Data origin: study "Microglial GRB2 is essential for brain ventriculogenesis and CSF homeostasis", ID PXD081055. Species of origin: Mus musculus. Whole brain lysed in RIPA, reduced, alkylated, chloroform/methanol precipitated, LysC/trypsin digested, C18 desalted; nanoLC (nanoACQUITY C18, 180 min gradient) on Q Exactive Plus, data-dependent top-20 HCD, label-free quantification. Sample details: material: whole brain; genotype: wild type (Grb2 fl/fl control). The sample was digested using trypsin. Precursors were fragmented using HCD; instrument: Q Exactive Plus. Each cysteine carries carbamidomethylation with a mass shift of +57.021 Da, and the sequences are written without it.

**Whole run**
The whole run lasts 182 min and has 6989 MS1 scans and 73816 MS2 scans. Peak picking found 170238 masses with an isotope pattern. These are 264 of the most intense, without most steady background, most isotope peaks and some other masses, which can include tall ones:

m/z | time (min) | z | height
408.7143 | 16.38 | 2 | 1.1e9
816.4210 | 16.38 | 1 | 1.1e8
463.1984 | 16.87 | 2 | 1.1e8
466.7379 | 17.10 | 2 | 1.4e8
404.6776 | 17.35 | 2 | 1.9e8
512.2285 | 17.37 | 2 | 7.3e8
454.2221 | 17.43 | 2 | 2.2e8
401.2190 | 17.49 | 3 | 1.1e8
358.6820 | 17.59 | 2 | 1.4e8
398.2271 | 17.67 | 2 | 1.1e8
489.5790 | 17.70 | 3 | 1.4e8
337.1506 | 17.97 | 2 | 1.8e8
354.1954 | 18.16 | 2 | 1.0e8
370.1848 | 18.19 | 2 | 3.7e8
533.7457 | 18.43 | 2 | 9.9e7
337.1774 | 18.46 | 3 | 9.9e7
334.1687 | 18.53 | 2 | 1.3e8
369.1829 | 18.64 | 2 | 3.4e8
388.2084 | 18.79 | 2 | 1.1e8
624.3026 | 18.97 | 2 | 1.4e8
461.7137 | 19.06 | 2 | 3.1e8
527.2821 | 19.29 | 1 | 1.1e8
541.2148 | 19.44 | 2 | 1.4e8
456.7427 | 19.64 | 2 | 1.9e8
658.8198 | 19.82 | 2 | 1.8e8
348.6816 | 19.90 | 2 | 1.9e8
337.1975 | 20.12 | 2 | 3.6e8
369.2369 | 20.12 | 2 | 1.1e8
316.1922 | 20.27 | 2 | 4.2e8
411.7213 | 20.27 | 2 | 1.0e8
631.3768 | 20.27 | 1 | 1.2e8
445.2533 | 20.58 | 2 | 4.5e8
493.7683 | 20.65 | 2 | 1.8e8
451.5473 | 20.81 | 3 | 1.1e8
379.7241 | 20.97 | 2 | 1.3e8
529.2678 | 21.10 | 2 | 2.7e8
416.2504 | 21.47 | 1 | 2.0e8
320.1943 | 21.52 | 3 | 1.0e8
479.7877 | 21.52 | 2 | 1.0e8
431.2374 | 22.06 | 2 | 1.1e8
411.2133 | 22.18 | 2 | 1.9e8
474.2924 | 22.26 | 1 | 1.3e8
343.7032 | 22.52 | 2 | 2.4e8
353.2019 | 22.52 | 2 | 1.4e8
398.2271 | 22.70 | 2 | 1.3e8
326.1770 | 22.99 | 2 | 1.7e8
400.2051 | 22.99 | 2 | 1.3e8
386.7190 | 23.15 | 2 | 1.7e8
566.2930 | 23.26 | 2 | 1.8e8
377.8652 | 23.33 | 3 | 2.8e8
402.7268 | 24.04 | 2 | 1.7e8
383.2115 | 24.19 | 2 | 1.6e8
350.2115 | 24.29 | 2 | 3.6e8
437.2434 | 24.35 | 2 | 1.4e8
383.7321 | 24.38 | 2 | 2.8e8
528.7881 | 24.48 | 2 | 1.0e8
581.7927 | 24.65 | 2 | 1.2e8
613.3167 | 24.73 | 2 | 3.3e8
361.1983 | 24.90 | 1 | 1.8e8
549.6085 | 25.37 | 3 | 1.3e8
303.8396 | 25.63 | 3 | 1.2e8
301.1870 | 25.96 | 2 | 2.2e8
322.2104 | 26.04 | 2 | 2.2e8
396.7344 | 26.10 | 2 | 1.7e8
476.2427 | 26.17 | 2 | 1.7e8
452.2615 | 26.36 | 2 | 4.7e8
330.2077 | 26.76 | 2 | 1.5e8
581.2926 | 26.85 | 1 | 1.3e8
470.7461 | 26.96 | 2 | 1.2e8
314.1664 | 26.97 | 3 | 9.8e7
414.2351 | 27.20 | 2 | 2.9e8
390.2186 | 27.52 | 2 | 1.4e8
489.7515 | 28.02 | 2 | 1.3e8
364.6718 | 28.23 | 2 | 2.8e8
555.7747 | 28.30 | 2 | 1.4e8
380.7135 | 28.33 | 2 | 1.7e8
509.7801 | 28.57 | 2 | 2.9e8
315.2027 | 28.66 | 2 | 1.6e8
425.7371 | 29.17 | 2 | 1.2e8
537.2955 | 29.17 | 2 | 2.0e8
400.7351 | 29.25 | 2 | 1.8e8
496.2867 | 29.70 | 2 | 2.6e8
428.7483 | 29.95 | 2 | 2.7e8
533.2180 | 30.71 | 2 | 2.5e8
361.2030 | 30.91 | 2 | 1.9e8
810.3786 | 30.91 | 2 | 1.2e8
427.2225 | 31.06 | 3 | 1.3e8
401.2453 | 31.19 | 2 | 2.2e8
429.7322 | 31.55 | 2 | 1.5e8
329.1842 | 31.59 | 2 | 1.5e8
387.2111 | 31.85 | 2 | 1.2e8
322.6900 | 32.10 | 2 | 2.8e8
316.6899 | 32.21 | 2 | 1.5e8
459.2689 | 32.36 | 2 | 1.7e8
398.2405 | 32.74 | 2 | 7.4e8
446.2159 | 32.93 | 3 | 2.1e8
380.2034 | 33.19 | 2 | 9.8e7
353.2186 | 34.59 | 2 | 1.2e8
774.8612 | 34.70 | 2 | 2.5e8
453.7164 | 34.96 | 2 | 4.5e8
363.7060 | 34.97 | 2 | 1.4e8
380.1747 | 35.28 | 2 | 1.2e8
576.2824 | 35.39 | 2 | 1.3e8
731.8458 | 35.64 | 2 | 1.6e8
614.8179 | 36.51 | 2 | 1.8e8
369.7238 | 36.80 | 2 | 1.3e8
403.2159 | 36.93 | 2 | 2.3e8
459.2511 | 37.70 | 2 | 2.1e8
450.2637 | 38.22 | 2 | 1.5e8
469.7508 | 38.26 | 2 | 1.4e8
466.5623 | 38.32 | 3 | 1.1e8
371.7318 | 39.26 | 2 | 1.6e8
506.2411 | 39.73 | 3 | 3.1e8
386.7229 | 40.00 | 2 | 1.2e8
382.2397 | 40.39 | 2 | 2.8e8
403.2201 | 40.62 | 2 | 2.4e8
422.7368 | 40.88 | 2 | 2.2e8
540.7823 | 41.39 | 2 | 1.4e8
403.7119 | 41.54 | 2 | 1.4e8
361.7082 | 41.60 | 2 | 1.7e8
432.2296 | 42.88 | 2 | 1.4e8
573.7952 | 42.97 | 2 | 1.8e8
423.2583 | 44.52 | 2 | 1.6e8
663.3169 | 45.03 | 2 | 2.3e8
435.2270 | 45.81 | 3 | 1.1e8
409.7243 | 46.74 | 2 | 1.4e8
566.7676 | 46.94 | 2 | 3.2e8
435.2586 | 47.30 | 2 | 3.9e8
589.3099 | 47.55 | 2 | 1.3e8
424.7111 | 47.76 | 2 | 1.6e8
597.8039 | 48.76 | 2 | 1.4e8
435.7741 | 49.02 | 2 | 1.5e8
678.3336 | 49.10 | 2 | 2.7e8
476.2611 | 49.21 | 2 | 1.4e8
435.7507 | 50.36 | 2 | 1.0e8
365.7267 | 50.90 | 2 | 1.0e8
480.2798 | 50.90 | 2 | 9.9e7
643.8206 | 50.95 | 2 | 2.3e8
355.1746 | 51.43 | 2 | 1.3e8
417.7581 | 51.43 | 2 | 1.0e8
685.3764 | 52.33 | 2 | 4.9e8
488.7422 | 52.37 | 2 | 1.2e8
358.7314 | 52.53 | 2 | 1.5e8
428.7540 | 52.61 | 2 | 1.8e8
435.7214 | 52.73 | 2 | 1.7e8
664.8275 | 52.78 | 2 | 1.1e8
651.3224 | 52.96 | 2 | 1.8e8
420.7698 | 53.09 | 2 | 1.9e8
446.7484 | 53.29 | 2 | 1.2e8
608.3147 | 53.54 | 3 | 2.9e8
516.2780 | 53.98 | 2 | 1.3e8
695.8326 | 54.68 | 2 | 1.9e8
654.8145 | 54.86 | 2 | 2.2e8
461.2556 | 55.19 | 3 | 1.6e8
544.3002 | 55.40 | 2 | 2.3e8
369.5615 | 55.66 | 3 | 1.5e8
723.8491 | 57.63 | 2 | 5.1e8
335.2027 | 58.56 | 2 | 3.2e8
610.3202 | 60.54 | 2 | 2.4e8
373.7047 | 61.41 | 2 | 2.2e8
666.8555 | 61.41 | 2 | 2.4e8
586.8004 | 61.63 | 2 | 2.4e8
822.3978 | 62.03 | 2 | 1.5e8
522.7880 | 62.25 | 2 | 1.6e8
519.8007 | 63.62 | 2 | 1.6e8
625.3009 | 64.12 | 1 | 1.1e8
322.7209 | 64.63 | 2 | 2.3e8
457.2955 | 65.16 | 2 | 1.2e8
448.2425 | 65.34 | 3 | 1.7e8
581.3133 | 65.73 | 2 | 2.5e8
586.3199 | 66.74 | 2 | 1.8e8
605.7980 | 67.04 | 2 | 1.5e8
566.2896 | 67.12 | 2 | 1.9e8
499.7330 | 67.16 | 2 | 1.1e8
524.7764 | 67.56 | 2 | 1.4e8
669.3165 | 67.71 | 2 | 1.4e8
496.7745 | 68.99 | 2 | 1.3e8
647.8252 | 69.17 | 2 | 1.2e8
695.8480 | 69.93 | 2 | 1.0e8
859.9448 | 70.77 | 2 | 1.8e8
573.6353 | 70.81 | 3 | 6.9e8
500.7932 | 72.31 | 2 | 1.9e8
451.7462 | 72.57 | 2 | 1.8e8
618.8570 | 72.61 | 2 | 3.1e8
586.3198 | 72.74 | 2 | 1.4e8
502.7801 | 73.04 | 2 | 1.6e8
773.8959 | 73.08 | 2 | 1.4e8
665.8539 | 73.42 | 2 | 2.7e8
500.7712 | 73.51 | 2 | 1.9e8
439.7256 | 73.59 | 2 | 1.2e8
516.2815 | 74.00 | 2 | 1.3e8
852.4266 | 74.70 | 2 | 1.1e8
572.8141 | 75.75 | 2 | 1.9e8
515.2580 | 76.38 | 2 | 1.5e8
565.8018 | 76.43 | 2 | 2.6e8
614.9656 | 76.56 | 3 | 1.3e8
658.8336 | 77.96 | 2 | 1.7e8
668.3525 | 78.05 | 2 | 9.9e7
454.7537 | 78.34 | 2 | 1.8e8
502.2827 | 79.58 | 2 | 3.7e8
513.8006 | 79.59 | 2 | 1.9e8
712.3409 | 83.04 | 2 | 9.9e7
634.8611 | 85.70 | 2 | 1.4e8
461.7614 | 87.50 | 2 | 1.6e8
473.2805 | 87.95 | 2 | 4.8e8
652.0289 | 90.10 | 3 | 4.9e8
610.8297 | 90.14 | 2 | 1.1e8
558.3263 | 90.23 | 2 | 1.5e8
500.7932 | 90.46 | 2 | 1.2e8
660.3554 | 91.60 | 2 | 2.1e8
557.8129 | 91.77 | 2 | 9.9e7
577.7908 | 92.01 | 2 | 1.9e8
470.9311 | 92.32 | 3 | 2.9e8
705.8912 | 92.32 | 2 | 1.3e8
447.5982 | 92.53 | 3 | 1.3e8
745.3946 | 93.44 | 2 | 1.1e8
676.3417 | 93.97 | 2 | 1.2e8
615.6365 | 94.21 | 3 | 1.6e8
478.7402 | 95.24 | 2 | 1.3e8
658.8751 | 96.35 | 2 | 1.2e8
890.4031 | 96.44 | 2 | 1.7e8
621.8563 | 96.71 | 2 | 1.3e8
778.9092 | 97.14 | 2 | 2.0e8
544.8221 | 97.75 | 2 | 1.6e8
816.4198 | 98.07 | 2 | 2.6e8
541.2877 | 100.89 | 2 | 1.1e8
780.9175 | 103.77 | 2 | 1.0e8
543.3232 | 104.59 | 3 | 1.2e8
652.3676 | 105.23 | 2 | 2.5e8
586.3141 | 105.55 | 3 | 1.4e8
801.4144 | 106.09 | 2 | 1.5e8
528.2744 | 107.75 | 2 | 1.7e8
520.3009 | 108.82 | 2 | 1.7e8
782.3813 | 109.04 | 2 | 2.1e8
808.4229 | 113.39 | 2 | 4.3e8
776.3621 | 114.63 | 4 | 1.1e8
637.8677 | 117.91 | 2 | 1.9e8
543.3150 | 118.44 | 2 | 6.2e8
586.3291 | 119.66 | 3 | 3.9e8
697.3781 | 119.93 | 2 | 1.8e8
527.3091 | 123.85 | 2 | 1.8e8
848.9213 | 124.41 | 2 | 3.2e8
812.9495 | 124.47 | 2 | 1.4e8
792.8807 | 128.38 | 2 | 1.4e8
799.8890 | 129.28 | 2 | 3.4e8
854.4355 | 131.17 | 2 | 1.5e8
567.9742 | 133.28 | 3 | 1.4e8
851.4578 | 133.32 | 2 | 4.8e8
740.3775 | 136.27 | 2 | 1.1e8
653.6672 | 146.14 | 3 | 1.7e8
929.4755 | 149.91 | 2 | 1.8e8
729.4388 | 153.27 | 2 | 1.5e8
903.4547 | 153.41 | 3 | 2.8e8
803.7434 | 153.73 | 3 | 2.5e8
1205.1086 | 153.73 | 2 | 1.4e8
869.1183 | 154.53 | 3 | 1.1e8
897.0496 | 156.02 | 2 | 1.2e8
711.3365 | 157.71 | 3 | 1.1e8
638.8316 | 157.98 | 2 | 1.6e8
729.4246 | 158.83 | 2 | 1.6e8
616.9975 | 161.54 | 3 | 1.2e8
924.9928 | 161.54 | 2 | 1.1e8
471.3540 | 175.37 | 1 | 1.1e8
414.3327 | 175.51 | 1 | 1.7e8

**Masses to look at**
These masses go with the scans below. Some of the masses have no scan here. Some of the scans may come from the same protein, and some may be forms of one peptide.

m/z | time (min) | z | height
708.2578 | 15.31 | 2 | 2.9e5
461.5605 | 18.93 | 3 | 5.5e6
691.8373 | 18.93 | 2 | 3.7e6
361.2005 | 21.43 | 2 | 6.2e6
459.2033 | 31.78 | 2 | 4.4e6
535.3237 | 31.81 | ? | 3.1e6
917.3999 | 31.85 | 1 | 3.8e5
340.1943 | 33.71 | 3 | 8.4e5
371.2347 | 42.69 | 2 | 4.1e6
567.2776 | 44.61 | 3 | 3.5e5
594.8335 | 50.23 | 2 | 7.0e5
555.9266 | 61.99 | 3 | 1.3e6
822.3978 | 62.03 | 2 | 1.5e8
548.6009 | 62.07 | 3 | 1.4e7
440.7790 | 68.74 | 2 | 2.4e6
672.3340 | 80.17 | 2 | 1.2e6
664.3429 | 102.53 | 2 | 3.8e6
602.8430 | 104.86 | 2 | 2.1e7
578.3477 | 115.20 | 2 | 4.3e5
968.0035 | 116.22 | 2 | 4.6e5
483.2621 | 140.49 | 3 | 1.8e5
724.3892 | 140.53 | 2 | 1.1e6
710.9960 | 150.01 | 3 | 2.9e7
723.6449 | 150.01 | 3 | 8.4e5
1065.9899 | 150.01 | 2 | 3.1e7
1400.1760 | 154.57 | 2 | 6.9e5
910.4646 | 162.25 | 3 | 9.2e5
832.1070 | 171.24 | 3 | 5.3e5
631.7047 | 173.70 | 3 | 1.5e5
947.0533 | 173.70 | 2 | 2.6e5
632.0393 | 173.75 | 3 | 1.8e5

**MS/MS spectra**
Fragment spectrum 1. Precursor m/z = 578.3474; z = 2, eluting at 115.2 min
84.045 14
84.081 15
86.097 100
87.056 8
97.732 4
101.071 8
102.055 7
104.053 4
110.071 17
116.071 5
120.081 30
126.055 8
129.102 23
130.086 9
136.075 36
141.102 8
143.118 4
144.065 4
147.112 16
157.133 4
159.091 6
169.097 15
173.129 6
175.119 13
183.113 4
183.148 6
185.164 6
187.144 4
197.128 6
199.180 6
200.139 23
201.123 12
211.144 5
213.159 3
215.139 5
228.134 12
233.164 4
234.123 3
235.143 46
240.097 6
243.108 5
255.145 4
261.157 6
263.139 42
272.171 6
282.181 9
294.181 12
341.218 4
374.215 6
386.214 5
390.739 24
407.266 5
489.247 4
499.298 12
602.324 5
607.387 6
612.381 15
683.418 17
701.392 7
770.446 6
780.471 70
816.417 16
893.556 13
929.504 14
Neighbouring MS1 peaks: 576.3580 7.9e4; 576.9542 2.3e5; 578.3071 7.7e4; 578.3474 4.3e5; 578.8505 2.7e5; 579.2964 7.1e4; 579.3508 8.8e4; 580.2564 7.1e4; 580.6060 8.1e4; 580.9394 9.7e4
Suggested sequence: YVLPAILNPR, confident
From: von Willebrand factor A domain-containing protein 5A (AW551984, Q8BGF0)
Peak annotations:
imm L/I	86.097
imm N	87.056
imm Y	136.075
internal PA-CO	141.102
internal PA	169.097
y1	175.119
internal LP-CO	183.148
internal VL-CO	185.164
internal LP	211.144
internal VL	213.159
a2	235.143
y2-NH3	255.145
b2	263.139
y2	272.171
internal LPA	282.181
y3	386.214
y7²⁺	390.739
y4	499.298
y5	612.381
y6	683.418
y7	780.471
y8	893.556
Probable co-eluting peptide: NLLDVIDQAR (2+), giving b2 228.134, b3 341.218, y3 374.215, y5 602.324, y6 701.392, y7 816.417, y8 929.504

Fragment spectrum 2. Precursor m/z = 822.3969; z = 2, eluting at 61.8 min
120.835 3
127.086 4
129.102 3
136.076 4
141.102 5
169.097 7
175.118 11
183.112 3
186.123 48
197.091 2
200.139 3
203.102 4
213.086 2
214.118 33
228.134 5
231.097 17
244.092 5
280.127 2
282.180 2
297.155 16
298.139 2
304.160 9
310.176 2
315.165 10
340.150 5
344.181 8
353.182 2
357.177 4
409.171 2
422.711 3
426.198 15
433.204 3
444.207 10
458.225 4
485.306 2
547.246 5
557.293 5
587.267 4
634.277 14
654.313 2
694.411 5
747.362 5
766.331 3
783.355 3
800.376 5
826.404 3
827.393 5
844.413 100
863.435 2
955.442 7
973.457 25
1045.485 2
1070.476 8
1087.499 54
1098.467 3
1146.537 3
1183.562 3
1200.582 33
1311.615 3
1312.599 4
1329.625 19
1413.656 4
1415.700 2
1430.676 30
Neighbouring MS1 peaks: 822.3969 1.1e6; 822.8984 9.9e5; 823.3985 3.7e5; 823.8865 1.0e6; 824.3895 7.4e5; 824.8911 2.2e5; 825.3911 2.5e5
Suggested sequence: NVTELNEPLSNEER, confident
From: 14-3-3 protein gamma (Ywhag, P61982)
Peak annotations:
y1	175.118
a2	186.123
b2-NH3	197.091
internal LN-CO	200.139
internal TE-CO	203.102
internal TE-H2O	213.086
b2	214.118
internal LN	228.134
internal TE	231.097
internal NE	244.092
b3-H2O	297.155
b3-NH3	298.139
y2	304.160
b3	315.165
internal TEL	344.181
internal ELN	357.177
y7²⁺	422.711
b4-H2O	426.198
y3	433.204
b4	444.207
internal TELN	458.225
y4	547.246
b5	557.293
y5	634.277
b6-NH3	654.313
y6	747.362
b7-NH3	783.355
b7	800.376
y7-H2O	826.404
y7-NH3	827.393
y7	844.413
y8-H2O	955.442
y8	973.457
y9-NH3	1070.476
y9	1087.499
y10-NH3	1183.562
y10	1200.582
y11-H2O	1311.615
y11-NH3	1312.599
y11	1329.625
y12-NH3	1413.656
y12	1430.676

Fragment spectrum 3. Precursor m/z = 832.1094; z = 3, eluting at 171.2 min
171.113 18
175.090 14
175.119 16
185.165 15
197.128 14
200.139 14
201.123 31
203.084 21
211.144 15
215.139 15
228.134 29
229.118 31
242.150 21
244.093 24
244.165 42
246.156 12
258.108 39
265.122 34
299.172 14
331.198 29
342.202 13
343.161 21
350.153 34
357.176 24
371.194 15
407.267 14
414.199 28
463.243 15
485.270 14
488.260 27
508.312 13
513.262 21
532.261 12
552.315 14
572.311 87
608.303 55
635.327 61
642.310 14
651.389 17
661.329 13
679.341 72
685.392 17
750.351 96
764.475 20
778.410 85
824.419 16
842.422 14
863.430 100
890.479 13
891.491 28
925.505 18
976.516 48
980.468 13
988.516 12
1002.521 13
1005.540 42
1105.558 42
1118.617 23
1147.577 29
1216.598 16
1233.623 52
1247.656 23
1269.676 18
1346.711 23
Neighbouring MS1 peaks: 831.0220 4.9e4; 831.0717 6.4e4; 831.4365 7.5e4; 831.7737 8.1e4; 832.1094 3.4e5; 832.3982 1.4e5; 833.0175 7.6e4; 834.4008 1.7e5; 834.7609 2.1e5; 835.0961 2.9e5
Suggested sequence: AMFLQSLVQEVELNIVAGYGSPK as its M+1 isotope, confident
From: Membrane-associated phosphatidylinositol transfer protein 1 (Pitpnm1, O35954)
Peak annotations:
a2	175.090
b2	203.084
internal VAG	228.134
y2	244.165
y3	331.198
internal VEL	342.202
b3	350.153
internal VQE	357.176
y4-NH3	371.194
b4	463.243
y6	608.303
y7-H2O	661.329
y7	679.341
y8	778.410
b8	890.479
y9	891.491
y10-NH3	988.516
y10	1005.540
y11	1118.617
b10	1147.577
y12	1247.656

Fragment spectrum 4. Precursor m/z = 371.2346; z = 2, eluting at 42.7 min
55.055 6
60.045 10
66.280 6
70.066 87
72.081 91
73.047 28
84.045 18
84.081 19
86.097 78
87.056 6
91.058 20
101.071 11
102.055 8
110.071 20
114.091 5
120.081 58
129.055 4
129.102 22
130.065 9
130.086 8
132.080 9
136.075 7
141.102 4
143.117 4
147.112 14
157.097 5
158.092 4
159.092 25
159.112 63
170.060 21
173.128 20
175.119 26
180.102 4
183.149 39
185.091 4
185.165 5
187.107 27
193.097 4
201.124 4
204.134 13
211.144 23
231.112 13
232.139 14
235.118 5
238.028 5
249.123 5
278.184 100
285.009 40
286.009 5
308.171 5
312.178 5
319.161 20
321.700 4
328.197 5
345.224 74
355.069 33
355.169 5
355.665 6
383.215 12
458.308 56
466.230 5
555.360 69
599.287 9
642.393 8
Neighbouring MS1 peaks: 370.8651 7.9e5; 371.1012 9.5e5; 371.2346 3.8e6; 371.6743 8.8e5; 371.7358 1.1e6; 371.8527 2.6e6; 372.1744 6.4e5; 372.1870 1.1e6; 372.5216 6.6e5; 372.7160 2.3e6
Suggested sequence: VSPLIGR, confident
From: Sideroflexin-1 (Sfxn1, Q99JR1)
Peak annotations:
imm S	60.045
imm P	70.066
imm V	72.081
imm L/I	86.097
internal SP-CO	157.097
y1-NH3	158.092
a2	159.112
y1	175.119
internal PL-CO	183.149
internal SP	185.091
b2	187.107
internal PL	211.144
y2	232.139
y5²⁺	278.184
y6²⁺	321.700
y3-NH3	328.197
y3	345.224
y4	458.308
y5	555.360
y6	642.393

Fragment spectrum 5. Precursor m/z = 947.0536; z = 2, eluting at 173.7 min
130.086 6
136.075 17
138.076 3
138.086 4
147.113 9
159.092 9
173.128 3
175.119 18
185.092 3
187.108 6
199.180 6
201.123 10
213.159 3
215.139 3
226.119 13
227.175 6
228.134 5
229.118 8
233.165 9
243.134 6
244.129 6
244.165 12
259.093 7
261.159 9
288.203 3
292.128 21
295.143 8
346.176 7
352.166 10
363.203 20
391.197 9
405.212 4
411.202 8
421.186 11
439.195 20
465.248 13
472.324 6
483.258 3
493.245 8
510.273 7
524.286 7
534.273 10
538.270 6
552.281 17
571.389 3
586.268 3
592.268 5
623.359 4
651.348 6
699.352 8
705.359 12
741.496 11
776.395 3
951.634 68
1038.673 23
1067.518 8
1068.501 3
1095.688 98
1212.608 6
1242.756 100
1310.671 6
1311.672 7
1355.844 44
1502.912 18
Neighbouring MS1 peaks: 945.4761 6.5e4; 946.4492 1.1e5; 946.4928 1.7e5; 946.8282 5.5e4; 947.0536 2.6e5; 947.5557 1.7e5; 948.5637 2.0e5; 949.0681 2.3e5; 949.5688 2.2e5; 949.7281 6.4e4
Suggested sequence: VSGFFLFGSPLGLVLALR, confident
From: Membrane-associated phosphatidylinositol transfer protein 1 (Pitpnm1, O35954)
Peak annotations:
y1	175.119
internal SP	185.092
b2	187.108
internal LV	213.159
b3-H2O	226.119
internal FL-CO	233.165
b3	244.129
internal FL	261.159
y2	288.203
internal SGF	292.128
internal FF	295.143
internal GFF	352.166
a4	363.203
b4	391.197
internal LFGS	405.212
internal SGFF	439.195
internal GFFL	465.248
y4	472.324
a5	510.273
b5	538.270
y5	571.389
a6	623.359
b6	651.348
y7	741.496
y9	951.634
y10	1038.673
y11	1095.688
y12	1242.756
y13	1355.844
y14	1502.912

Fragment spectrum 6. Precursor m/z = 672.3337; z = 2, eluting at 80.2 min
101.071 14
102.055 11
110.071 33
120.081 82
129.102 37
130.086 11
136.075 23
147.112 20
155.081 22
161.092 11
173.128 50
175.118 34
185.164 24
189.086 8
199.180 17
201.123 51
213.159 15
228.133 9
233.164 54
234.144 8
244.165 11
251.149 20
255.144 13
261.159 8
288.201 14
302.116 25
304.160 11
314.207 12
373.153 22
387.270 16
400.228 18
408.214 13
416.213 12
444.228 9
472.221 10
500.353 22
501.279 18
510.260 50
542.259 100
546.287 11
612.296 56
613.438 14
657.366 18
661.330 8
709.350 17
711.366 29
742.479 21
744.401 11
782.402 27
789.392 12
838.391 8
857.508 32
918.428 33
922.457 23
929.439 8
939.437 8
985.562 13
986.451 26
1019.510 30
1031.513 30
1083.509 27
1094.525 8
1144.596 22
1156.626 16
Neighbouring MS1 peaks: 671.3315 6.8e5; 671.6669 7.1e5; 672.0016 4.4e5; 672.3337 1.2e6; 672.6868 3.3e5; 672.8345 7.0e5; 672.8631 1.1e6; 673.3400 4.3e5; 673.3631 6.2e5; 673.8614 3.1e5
Suggested sequence: FLPGM[+15.9949]AVGFSSSK, probable
From: Spermidine synthase (Srm, Q64674)
Peak annotations:
imm F	120.081
y1-H2O	129.102
y1-NH3	130.086
y1	147.112
internal AVG	228.133
a2	233.164
y2	234.144
b2	261.159
internal PGM[+15.9949]	302.116
internal PGM[+15.9949]A	373.153
internal PGM[+15.9949]AV	472.221
y11-CH4SO²⁺	510.260
y11²⁺	542.259
y6	612.296
y7	711.366
y8	782.402
b8	789.392
y10-CH4SO	922.457
y9	929.439
y10	986.451
y11-CH4SO	1019.510
y11	1083.509

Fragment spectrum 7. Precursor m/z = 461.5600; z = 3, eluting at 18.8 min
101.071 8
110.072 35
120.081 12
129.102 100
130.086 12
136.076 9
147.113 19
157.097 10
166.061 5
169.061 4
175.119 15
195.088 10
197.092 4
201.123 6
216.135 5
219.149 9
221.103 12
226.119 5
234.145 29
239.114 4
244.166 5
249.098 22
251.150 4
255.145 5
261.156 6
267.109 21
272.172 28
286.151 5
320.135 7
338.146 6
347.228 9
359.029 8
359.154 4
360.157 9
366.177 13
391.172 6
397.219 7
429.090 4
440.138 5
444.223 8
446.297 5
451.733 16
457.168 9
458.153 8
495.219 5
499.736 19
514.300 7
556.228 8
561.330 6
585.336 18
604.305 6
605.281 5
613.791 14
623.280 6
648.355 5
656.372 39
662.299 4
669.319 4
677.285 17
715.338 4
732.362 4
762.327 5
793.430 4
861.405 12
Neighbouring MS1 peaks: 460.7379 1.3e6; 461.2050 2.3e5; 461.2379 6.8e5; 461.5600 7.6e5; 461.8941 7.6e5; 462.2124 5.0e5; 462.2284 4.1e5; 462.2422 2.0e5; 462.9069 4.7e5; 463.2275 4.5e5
Suggested sequence: GVDLHEQSQQNK, confident
From: Ras-related protein Rab-5B (Rab5b, P61021)
Peak annotations:
imm Q	101.071
imm H	110.072
a2	129.102
y1-NH3	130.086
y1	147.113
b2	157.097
y2	261.156
internal DLH	366.177
internal DLHE	495.219
y8²⁺	499.736
y5	604.305
y10-NH3²⁺	605.281
y10²⁺	613.791
y6-NH3	715.338
y6	732.362
y7	861.405

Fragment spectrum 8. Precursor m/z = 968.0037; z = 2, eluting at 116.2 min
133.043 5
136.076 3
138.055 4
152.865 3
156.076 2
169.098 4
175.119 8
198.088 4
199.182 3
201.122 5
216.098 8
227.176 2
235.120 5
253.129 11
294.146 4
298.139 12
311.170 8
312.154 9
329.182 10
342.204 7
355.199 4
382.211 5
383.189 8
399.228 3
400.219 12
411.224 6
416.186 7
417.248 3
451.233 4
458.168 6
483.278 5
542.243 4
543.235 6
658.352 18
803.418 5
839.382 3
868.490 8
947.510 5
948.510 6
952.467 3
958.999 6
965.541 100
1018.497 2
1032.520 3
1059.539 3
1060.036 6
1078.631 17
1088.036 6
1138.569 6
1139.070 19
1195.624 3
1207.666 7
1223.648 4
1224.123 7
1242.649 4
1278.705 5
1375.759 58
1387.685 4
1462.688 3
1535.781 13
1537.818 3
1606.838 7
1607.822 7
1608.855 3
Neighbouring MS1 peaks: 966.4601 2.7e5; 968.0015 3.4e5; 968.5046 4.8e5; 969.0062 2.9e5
Suggested sequence: QSLACPAELPPLPSGLER, confident
From: Protein Shroom2 (Shroom2, A2ALU4)
Peak annotations:
imm C(cam)	133.043
internal PA	169.098
y1	175.119
b2-H2O	198.088
internal SL	201.122
b2	216.098
internal PAE	298.139
b3-H2O	311.170
b3-NH3	312.154
b3	329.182
internal LPSG	355.199
b4-H2O	382.211
b4-NH3	383.189
b4	400.219
internal PAEL	411.224
y3	417.248
internal CPAE	458.168
y9²⁺	483.278
b5-H2O	542.243
y6	658.352
y8	868.490
y9-NH3	948.510
precursor-H2O²⁺	958.999
y9	965.541
y10	1078.631
y11	1207.666
y12	1278.705
y13	1375.759
y14	1535.781
y15	1606.838

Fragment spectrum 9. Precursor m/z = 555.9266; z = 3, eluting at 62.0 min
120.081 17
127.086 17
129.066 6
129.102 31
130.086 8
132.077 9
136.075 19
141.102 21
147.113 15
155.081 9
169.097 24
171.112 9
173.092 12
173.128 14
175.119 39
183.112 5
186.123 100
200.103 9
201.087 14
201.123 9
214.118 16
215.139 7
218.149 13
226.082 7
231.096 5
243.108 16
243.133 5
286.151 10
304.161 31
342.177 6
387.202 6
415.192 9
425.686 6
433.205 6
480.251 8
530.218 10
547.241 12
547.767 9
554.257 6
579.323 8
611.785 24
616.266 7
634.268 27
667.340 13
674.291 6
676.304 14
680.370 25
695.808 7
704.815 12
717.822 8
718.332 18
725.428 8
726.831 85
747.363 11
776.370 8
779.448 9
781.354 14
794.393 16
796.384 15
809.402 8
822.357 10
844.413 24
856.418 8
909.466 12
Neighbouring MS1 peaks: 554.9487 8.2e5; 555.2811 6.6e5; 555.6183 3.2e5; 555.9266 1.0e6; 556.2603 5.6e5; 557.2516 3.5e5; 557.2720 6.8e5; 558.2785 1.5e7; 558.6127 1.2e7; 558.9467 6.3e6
Compared with scan 2, the neutral mass is about 21.98 Da heavier. Recurring here: scan 2's b2, y1, y2, y3, y4, y6 and y7. Shifted by that mass: that scan's b7 to 822.357.
Suggested sequence: NVTELNEPLSNEER, carrying a sodium ion in place of a proton (+21.982 Da) at an undetermined site, probable
From: 14-3-3 protein gamma (Ywhag, P61982)
Peak annotations:
internal VT-CO	173.128
y1	175.119
internal VT-H2O	183.112
a2	186.123
internal VT	201.123
b2	214.118
internal EL-CO	215.139
internal TE	231.096
internal EL	243.133
y2-H2O	286.151
y2	304.161
y3-H2O	415.192
y3	433.205
y4-NH3	530.218
y4	547.241
y10²⁺	611.785
y5-H2O	616.266
y11²⁺	676.304
y12-H2O²⁺	717.822
y12²⁺	726.831
y6	747.363
y13²⁺	776.370
b7	822.357
y7	844.413

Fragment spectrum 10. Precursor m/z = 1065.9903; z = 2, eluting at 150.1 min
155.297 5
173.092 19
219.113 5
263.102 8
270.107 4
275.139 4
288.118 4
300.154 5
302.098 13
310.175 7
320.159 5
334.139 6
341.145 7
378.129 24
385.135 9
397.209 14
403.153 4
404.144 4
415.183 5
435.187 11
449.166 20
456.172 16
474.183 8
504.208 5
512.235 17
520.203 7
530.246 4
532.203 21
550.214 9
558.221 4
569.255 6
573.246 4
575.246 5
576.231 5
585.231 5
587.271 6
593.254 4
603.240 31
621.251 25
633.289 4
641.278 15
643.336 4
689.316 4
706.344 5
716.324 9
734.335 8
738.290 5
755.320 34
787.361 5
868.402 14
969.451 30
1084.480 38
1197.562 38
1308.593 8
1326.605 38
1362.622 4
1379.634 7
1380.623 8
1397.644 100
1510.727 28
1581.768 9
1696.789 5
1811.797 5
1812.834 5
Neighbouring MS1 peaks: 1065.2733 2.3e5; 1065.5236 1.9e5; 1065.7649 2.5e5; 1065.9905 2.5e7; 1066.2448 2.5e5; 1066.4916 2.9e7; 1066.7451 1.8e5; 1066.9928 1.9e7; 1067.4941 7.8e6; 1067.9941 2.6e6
Suggested sequence: TAFDDAIAELDTLNEDSYK, confident
From: 14-3-3 protein gamma (Ywhag, P61982)
Peak annotations:
b2	173.092
internal AF	219.113
internal FD	263.102
internal DAI	300.154
internal DDA	302.098
y2	310.175
b3	320.159
internal AFD	334.139
internal FDD	378.129
y3	397.209
internal DDAI	415.183
b4	435.187
internal AFDD	449.166
y4	512.235
b5-H2O	532.203
b5	550.214
a6	593.254
b6-H2O	603.240
b6	621.251
y5	641.278
a7	706.344
b7-H2O	716.324
b7	734.335
y6-NH3	738.290
y6	755.320
b8-H2O	787.361
y7	868.402
y8	969.451
y9	1084.480
y10	1197.562
y11-H2O	1308.593
y11	1326.605
y12-H2O	1379.634
y12-NH3	1380.623
y12	1397.644
y13	1510.727
y14	1581.768
y15	1696.789

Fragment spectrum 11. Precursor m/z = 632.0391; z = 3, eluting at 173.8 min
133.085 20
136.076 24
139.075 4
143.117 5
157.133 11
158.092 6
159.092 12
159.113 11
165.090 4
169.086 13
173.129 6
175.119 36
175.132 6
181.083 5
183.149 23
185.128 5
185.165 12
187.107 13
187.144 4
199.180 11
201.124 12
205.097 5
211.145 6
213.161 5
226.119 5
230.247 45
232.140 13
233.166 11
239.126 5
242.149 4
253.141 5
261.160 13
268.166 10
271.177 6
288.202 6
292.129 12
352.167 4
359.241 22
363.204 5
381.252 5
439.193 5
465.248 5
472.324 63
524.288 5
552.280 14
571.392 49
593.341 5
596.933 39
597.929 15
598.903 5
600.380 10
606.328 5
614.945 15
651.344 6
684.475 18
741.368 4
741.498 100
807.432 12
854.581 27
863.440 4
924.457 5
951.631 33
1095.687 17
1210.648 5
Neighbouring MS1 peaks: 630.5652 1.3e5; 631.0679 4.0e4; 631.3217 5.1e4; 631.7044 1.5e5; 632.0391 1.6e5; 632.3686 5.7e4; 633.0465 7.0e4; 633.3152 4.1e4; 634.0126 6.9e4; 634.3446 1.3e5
Suggested sequence: VSGFFLFGSPLGLVLALR as its M+1 isotope, confident
From: Membrane-associated phosphatidylinositol transfer protein 1 (Pitpnm1, O35954)
Peak annotations:
internal LA-CO	157.133
y1-NH3	158.092
a2	159.113
y1	175.119
internal PL-CO	183.149
internal LA	185.128
internal LV-CO	185.165
b2	187.107
internal GF	205.097
internal PL	211.145
internal LV	213.161
b3-H2O	226.119
internal FL-CO	233.166
internal FL	261.160
internal PLG	268.166
y2-NH3	271.177
y2	288.202
internal SGF	292.129
internal GFF	352.167
y3	359.241
internal PLGL	381.252
internal GFFL	465.248
y4	472.324
y5	571.392
b6	651.344
y6	684.475
y7	741.498
y8	854.581
b9-H2O	924.457
y9	951.631
y11	1095.687

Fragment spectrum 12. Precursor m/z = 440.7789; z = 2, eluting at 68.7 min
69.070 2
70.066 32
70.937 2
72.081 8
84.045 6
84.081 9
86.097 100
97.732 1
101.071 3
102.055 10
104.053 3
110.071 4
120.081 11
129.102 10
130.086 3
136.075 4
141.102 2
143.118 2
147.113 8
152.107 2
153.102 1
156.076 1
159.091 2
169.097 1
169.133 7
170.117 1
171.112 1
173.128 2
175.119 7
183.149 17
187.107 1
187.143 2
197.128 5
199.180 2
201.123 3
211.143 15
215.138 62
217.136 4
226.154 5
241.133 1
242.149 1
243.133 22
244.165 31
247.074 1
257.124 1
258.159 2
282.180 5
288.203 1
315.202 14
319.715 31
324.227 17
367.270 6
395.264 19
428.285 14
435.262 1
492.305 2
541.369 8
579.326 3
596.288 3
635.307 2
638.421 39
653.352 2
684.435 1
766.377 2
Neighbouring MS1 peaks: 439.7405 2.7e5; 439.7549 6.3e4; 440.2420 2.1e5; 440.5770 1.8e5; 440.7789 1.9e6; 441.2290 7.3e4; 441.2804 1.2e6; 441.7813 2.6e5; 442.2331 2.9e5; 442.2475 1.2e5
Suggested sequence: LEPLLAPK, confident
From: Membrane-associated phosphatidylinositol transfer protein 1 (Pitpnm1, O35954)
Peak annotations:
imm P	70.066
imm E-H2O	84.045
imm K-NH3	84.081
imm L/I	86.097
imm E	102.055
y1-H2O	129.102
y1-NH3	130.086
internal AP-CO	141.102
y1	147.113
internal AP	169.097
internal PL-CO	183.149
internal PL	211.143
a2	215.138
y2-H2O	226.154
b2	243.133
y2	244.165
internal LAP	282.180
y3	315.202
y6²⁺	319.715
internal PLL	324.227
internal PLLA	395.264
y4	428.285
b4-H2O	435.262
y5	541.369
y6	638.421

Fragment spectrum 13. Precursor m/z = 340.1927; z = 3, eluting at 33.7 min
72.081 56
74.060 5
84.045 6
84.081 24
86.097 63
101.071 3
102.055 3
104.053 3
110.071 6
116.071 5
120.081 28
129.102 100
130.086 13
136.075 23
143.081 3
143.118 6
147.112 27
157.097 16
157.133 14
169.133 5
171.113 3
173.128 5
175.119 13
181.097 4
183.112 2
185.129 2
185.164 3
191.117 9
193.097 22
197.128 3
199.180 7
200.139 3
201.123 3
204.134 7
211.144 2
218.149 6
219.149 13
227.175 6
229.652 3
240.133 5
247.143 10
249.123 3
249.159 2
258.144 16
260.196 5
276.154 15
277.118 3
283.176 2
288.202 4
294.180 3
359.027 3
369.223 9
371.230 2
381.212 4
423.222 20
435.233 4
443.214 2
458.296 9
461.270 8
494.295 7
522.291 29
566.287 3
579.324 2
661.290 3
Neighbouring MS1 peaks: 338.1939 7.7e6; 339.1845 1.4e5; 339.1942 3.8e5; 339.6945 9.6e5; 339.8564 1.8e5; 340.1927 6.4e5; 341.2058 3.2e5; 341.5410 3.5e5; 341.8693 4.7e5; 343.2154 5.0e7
Suggested sequence: VSATMAPTLK, probable
From: Solute carrier family 43, member 1 (Slc43a1, G3X8X3)
Peak annotations:
imm V	72.081
y1²⁺	74.060
imm K-NH3	84.081
imm L/I	86.097
imm M	104.053
y1-H2O	129.102
y1-NH3	130.086
y1	147.112
y4²⁺	229.652
b3-H2O	240.133
b3	258.144
y2	260.196
y7²⁺	381.212
y4	458.296

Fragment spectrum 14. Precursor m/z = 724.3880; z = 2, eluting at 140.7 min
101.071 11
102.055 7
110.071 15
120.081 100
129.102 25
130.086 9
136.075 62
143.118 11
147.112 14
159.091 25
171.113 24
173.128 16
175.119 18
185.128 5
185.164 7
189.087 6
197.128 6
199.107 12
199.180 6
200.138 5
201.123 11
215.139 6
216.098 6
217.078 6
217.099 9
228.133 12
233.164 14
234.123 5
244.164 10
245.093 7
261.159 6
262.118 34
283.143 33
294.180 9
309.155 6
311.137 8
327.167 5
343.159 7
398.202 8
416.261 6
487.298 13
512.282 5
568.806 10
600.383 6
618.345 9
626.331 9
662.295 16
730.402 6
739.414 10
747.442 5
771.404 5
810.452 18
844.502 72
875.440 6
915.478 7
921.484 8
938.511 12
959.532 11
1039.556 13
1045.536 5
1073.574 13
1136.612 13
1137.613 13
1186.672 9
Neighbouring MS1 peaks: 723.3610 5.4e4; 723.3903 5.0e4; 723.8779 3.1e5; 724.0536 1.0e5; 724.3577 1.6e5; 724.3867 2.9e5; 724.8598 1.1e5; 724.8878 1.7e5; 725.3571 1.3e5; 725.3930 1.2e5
Suggested sequence: FNLNDPFLALQR, confident
From: Cortactin-binding protein 2 (Cttnbp2, B9EJA2)
Peak annotations:
imm Q	101.071
imm F	120.081
y1	175.119
a2	234.123
b2-NH3	245.093
b2	262.118
internal LND	343.159
y3	416.261
y4	487.298
y5	600.383
y6	747.442
y7	844.502
y8	959.532
y9	1073.574

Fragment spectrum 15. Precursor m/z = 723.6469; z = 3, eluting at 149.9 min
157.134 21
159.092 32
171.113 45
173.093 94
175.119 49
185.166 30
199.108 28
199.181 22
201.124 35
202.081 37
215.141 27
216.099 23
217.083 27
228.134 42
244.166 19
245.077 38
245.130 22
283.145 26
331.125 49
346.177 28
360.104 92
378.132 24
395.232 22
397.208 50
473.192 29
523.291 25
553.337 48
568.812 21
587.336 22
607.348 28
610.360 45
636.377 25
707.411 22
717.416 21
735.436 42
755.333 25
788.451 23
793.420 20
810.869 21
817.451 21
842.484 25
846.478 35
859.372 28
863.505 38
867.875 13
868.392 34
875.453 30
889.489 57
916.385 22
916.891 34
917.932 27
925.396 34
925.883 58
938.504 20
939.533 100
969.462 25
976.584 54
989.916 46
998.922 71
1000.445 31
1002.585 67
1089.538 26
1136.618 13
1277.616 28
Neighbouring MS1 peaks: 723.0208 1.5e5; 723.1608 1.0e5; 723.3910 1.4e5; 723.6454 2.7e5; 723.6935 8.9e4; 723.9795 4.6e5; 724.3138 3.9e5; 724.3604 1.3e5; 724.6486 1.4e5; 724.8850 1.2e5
Suggested sequence: TAFDDAIAELDTLNEDSYK + a potassium ion in place of a proton (+37.956 Da) (site open), possible
From: 14-3-3 protein gamma (Ywhag, P61982), if the peptide is right
Peak annotations:
b2	173.093
y3²⁺	199.108
internal FDD	378.132
y3	397.208
y6	755.333
y15-NH3²⁺	859.372
y15²⁺	867.875
y7	868.392
y16-H2O²⁺	916.385
y16-NH3²⁺	916.891
y16²⁺	925.396
y8	969.462
y17-H2O²⁺	989.916
y17²⁺	998.922

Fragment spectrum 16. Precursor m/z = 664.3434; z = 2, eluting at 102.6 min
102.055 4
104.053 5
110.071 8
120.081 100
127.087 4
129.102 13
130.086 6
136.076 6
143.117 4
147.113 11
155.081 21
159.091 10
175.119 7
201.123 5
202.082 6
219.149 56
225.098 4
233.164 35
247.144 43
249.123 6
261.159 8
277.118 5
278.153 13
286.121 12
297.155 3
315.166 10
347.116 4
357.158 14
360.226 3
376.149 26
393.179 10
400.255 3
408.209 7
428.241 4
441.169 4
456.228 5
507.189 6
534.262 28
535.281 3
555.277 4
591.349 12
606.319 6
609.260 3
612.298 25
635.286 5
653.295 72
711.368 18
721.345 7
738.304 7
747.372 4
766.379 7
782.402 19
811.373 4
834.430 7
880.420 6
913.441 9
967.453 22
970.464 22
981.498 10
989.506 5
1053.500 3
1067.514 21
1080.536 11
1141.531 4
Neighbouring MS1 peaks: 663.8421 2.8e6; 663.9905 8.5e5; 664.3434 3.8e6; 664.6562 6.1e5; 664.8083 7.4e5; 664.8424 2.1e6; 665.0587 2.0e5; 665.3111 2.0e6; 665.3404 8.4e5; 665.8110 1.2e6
Against scan 6, the neutral mass is about 15.98 Da lighter. The peaks in common include that scan's b2, y1, y6, y7 and y8. Moved by the same mass, divided by the ion's charge: scan 6's y9 to 913.441, y10 to 970.464, y11 to 1067.514, y11²⁺ to 534.262.
Suggested sequence: FLPGMAVGFSSSK, probable
From: Spermidine synthase (Srm, Q64674)
Peak annotations:
imm M	104.053
imm F	120.081
y1-H2O	129.102
y1-NH3	130.086
y1	147.113
a2	233.164
b2	261.159
internal PGM	286.121
internal PGMA	357.158
y4	408.209
internal PGMAV	456.228
y11²⁺	534.262
y5	555.277
y6	612.298
y7	711.368
y8	782.402
y9	913.441
y10	970.464
y11	1067.514
Probable co-eluting peptide: SHSEPAEFSAQLDPSFIK (3+), giving b2 225.098, b4 441.169, y5 591.349, b6 609.260, b7 738.304

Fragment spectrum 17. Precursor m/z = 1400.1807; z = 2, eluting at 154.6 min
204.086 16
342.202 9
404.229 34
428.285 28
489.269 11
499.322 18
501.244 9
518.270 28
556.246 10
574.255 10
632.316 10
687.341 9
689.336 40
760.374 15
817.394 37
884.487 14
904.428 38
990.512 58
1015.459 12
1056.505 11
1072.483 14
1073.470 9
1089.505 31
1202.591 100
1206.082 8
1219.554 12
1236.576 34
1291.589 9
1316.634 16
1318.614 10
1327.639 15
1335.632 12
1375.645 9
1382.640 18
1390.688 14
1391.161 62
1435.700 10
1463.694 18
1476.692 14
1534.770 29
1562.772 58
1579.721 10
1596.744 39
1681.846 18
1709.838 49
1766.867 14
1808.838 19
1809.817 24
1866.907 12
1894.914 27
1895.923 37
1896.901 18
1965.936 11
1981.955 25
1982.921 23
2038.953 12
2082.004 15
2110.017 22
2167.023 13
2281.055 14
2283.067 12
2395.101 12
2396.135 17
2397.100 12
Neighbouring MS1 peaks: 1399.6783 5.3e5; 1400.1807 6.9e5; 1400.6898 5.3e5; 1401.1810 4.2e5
Suggested sequence: unassigned

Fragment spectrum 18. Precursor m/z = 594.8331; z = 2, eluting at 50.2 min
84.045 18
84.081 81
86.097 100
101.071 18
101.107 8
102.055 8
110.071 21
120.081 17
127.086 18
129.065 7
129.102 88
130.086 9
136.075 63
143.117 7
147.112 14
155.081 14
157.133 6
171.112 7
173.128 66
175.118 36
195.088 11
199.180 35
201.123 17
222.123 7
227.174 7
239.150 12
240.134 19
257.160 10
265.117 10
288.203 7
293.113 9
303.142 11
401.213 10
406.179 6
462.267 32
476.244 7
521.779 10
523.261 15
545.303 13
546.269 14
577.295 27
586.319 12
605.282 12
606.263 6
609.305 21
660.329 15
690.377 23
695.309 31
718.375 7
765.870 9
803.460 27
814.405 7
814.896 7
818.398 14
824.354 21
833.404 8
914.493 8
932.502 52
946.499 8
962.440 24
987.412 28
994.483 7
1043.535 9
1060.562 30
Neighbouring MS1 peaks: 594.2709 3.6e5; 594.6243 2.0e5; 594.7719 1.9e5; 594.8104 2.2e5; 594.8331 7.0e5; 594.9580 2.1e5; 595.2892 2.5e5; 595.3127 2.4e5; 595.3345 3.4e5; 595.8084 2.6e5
Suggested sequence: KQELIDSISR, confident
From: Protein Shroom2 (Shroom2, A2ALU4)
Peak annotations:
imm E-H2O	84.045
imm K-NH3	84.081
imm L/I	86.097
imm Q	101.071
a1	101.107
imm E	102.055
y1	175.118
b2-H2O	239.150
b2-NH3	240.134
b2	257.160
y4	462.267
y9-H2O²⁺	521.779
y5	577.295
precursor-NH3²⁺	586.319
y6	690.377
y7	803.460
y8-H2O	914.493
y8	932.502
y9-NH3	1043.535
y9	1060.562
Probable co-eluting peptide: SIYEGDNSFR (2+), giving b2 201.123, y4 523.261, y6 695.309, y7 824.354, y8 987.412

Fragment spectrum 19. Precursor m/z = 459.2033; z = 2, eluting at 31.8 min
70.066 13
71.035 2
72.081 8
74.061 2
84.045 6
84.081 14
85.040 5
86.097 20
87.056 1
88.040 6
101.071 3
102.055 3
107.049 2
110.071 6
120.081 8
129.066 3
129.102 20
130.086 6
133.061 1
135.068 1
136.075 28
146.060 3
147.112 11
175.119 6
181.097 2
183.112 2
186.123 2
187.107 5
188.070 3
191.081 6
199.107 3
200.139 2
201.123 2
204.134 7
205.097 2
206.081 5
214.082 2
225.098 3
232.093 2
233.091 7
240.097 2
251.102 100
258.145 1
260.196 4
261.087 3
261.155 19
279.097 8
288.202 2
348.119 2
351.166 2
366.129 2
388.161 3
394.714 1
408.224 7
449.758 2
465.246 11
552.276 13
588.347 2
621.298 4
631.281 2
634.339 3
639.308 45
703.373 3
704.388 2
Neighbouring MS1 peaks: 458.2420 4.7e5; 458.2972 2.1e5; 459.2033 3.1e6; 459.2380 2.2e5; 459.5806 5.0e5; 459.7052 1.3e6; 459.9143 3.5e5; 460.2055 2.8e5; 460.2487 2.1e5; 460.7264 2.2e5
Suggested sequence: DYSSGFGGK, confident
From: Src substrate cortactin (Cttn, Q60598)
Peak annotations:
imm K-NH3	84.081
a1	88.040
imm F	120.081
y1-H2O	129.102
y1-NH3	130.086
imm Y	136.075
y1	147.112
y2-H2O	186.123
y2-NH3	187.107
y2	204.134
internal GF	205.097
internal SSG-H2O	214.082
internal SSG	232.093
a2	251.102
b2-H2O	261.087
y3	261.155
b2	279.097
b3-H2O	348.119
b3	366.129
y4	408.224
y5	465.246
y6	552.276
y7-H2O	621.298
y7	639.308

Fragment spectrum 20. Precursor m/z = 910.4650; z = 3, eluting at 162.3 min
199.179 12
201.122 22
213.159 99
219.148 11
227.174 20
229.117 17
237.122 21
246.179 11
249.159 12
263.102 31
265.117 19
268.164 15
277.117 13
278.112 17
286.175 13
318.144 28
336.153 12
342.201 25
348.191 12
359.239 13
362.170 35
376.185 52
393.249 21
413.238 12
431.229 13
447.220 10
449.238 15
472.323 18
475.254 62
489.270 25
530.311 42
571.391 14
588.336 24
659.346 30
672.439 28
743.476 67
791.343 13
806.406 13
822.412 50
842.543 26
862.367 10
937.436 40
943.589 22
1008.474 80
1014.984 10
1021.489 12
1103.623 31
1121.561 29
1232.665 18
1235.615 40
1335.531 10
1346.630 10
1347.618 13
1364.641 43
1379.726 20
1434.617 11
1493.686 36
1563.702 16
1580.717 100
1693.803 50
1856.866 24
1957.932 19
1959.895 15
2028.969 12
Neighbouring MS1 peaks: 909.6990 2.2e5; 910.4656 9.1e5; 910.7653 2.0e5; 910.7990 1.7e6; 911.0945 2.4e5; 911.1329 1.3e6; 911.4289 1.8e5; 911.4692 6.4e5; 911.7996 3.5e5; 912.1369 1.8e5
Suggested sequence: IVFDILATYLSEENLADYEHFVK, confident
From: Protein Shroom2 (Shroom2, A2ALU4)
Peak annotations:
internal IL-CO	199.179
internal LS	201.122
b2	213.159
internal IL	227.174
internal DI	229.117
internal TY-CO	237.122
y2	246.179
internal FD	263.102
internal TY	265.117
internal LAT-H2O	268.164
internal LAT	286.175
internal ATY-H2O	318.144
internal ATY	336.153
internal DIL	342.201
internal VFD	362.170
internal FDI	376.185
y3	393.249
internal DILA	413.238
internal LATY	449.238
b4	475.254
internal FDIL	489.270
y4	530.311
b5	588.336
y5	659.346
y6	822.412
y7	937.436
y8	1008.474
y17²⁺	1014.984
y9	1121.561
y10	1235.615
y11-H2O	1346.630
y11-NH3	1347.618
y11	1364.641
y12	1493.686
y13-NH3	1563.702
y13	1580.717
y14	1693.803
y15	1856.866
y16	1957.932
y17	2028.969

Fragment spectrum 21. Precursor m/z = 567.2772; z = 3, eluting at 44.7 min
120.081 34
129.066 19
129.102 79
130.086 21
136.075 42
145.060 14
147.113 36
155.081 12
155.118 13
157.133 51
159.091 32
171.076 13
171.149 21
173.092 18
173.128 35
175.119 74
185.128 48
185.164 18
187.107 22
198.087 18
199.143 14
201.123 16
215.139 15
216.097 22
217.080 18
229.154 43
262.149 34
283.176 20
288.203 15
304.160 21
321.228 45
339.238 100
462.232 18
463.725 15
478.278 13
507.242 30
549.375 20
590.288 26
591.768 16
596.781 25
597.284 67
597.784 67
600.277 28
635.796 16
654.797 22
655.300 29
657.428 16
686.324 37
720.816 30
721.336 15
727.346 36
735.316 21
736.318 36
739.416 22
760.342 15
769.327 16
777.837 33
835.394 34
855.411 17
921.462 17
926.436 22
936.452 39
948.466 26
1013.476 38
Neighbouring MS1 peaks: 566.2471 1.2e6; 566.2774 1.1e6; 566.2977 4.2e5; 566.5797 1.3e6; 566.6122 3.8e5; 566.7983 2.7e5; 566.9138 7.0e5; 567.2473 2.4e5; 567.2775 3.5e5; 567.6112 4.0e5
Suggested sequence: AGSITAWSAQHQAESR, confident
From: RIKEN cDNA B630019K06 gene (B630019K06Rik, Q7TNS5)
Peak annotations:
b2	129.066
imm W	159.091
y1	175.119
b3-H2O	198.087
b3	216.097
y2	262.149
y4	462.232
y8²⁺	463.725
y9²⁺	507.242
y5	590.288
y10-NH3²⁺	591.768
y10²⁺	600.277
y11²⁺	635.796
y12²⁺	686.324
y6	727.346
y7	855.411
y8	926.436
y9	1013.476

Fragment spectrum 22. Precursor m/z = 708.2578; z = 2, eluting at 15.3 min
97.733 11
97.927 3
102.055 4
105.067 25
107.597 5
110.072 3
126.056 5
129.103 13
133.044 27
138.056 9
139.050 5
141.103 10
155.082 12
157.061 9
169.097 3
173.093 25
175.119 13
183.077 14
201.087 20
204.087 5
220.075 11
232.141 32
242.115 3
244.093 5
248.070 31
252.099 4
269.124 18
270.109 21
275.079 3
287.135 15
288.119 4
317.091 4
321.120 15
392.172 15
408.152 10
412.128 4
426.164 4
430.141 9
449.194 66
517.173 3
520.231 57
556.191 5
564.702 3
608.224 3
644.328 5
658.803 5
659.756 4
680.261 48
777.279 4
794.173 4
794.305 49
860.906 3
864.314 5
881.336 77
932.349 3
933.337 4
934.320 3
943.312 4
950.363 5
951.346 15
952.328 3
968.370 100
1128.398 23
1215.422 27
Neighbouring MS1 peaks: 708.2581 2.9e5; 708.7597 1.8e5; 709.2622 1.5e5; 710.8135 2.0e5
Suggested sequence: EASCSSNCAGCGR, confident
From: Actin-binding LIM protein 1 (Ablim1, Q8K4G5)
Peak annotations:
a1	102.055
imm C(cam)	133.044
a2	173.093
y1	175.119
b2-H2O	183.077
b2	201.087
internal SC-CO	220.075
y2	232.141
internal SC	248.070
b3-H2O	270.109
internal NC	275.079
b3	288.119
y3	392.172
b4-H2O	430.141
y4	449.194
b5-H2O	517.173
y5	520.231
y10-NH3²⁺	556.191
y10²⁺	564.702
y11²⁺	608.224
y6	680.261
y7-NH3	777.279
y7	794.305
y8-NH3	864.314
y8	881.336
y9-H2O	950.363
y9-NH3	951.346
y9	968.370
y10	1128.398
y11	1215.422

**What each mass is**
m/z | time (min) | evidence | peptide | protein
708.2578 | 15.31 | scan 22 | EASCSSNCAGCGR | Ablim1
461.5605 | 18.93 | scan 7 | GVDLHEQSQQNK | Rab5b
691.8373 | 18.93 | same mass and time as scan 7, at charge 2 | GVDLHEQSQQNK | Rab5b
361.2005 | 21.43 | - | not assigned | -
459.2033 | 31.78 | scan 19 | DYSSGFGGK | Cttn
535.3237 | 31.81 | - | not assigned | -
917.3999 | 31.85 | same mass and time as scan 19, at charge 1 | DYSSGFGGK | Cttn
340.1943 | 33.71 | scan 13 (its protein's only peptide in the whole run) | VSATMAPTLK | Slc43a1 (rests on one peptide)
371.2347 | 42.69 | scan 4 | VSPLIGR | Sfxn1
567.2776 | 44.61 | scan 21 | AGSITAWSAQHQAESR | RIKEN cDNA B630019K06 gene (Q7TNS5)
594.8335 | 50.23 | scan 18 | KQELIDSISR | Shroom2
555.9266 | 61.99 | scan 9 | NVTELNEPLSNEER and a sodium ion in place of a proton (+21.982 Da), position not fixed by the fragments | Ywhag
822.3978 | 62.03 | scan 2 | NVTELNEPLSNEER | Ywhag
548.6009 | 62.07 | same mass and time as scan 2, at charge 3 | NVTELNEPLSNEER | Ywhag
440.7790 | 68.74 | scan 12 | LEPLLAPK | Pitpnm1
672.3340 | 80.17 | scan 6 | FLPGM[+15.9949]AVGFSSSK | Srm
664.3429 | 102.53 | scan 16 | FLPGMAVGFSSSK | Srm
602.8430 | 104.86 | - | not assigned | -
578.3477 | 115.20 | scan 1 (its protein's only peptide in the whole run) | YVLPAILNPR | von Willebrand factor A domain-containing protein 5A (Q8BGF0) (rests on one peptide)
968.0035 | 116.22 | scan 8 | QSLACPAELPPLPSGLER | Shroom2
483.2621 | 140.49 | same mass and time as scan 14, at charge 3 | FNLNDPFLALQR | Cttnbp2
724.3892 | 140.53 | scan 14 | FNLNDPFLALQR | Cttnbp2
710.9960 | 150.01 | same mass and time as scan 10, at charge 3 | TAFDDAIAELDTLNEDSYK | Ywhag
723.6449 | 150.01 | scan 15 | TAFDDAIAELDTLNEDSYK with a potassium ion in place of a proton (+37.956 Da) (unlocalised) (only a guess) | Ywhag, if the peptide is right
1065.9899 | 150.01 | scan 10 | TAFDDAIAELDTLNEDSYK | Ywhag
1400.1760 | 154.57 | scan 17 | not assigned | -
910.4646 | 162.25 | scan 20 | IVFDILATYLSEENLADYEHFVK | Shroom2
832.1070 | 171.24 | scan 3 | AMFLQSLVQEVELNIVAGYGSPK as its M+1 isotope | Pitpnm1
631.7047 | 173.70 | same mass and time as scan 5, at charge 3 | VSGFFLFGSPLGLVLALR | Pitpnm1
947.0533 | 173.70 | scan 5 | VSGFFLFGSPLGLVLALR | Pitpnm1
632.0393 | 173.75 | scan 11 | VSGFFLFGSPLGLVLALR as its M+1 isotope | Pitpnm1

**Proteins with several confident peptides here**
- Scans 2, 9 and 10: 2 peptides of 14-3-3 protein gamma (Ywhag, P61982). These scans cover residues 29-42 and 199-217 of its 247 residues. Scan 15 may belong here too.
- Scans 3, 5, 11 and 12: 3 peptides of Membrane-associated phosphatidylinositol transfer protein 1 (Pitpnm1, O35954). These scans cover residues 689-706, 739-746 and 1104-1126 of its 1243 residues.
- Scans 8, 18 and 20: 3 peptides of Protein Shroom2 (Shroom2, A2ALU4). These scans cover residues 1097-1114, 1302-1311 and 1423-1445 of its 1481 residues.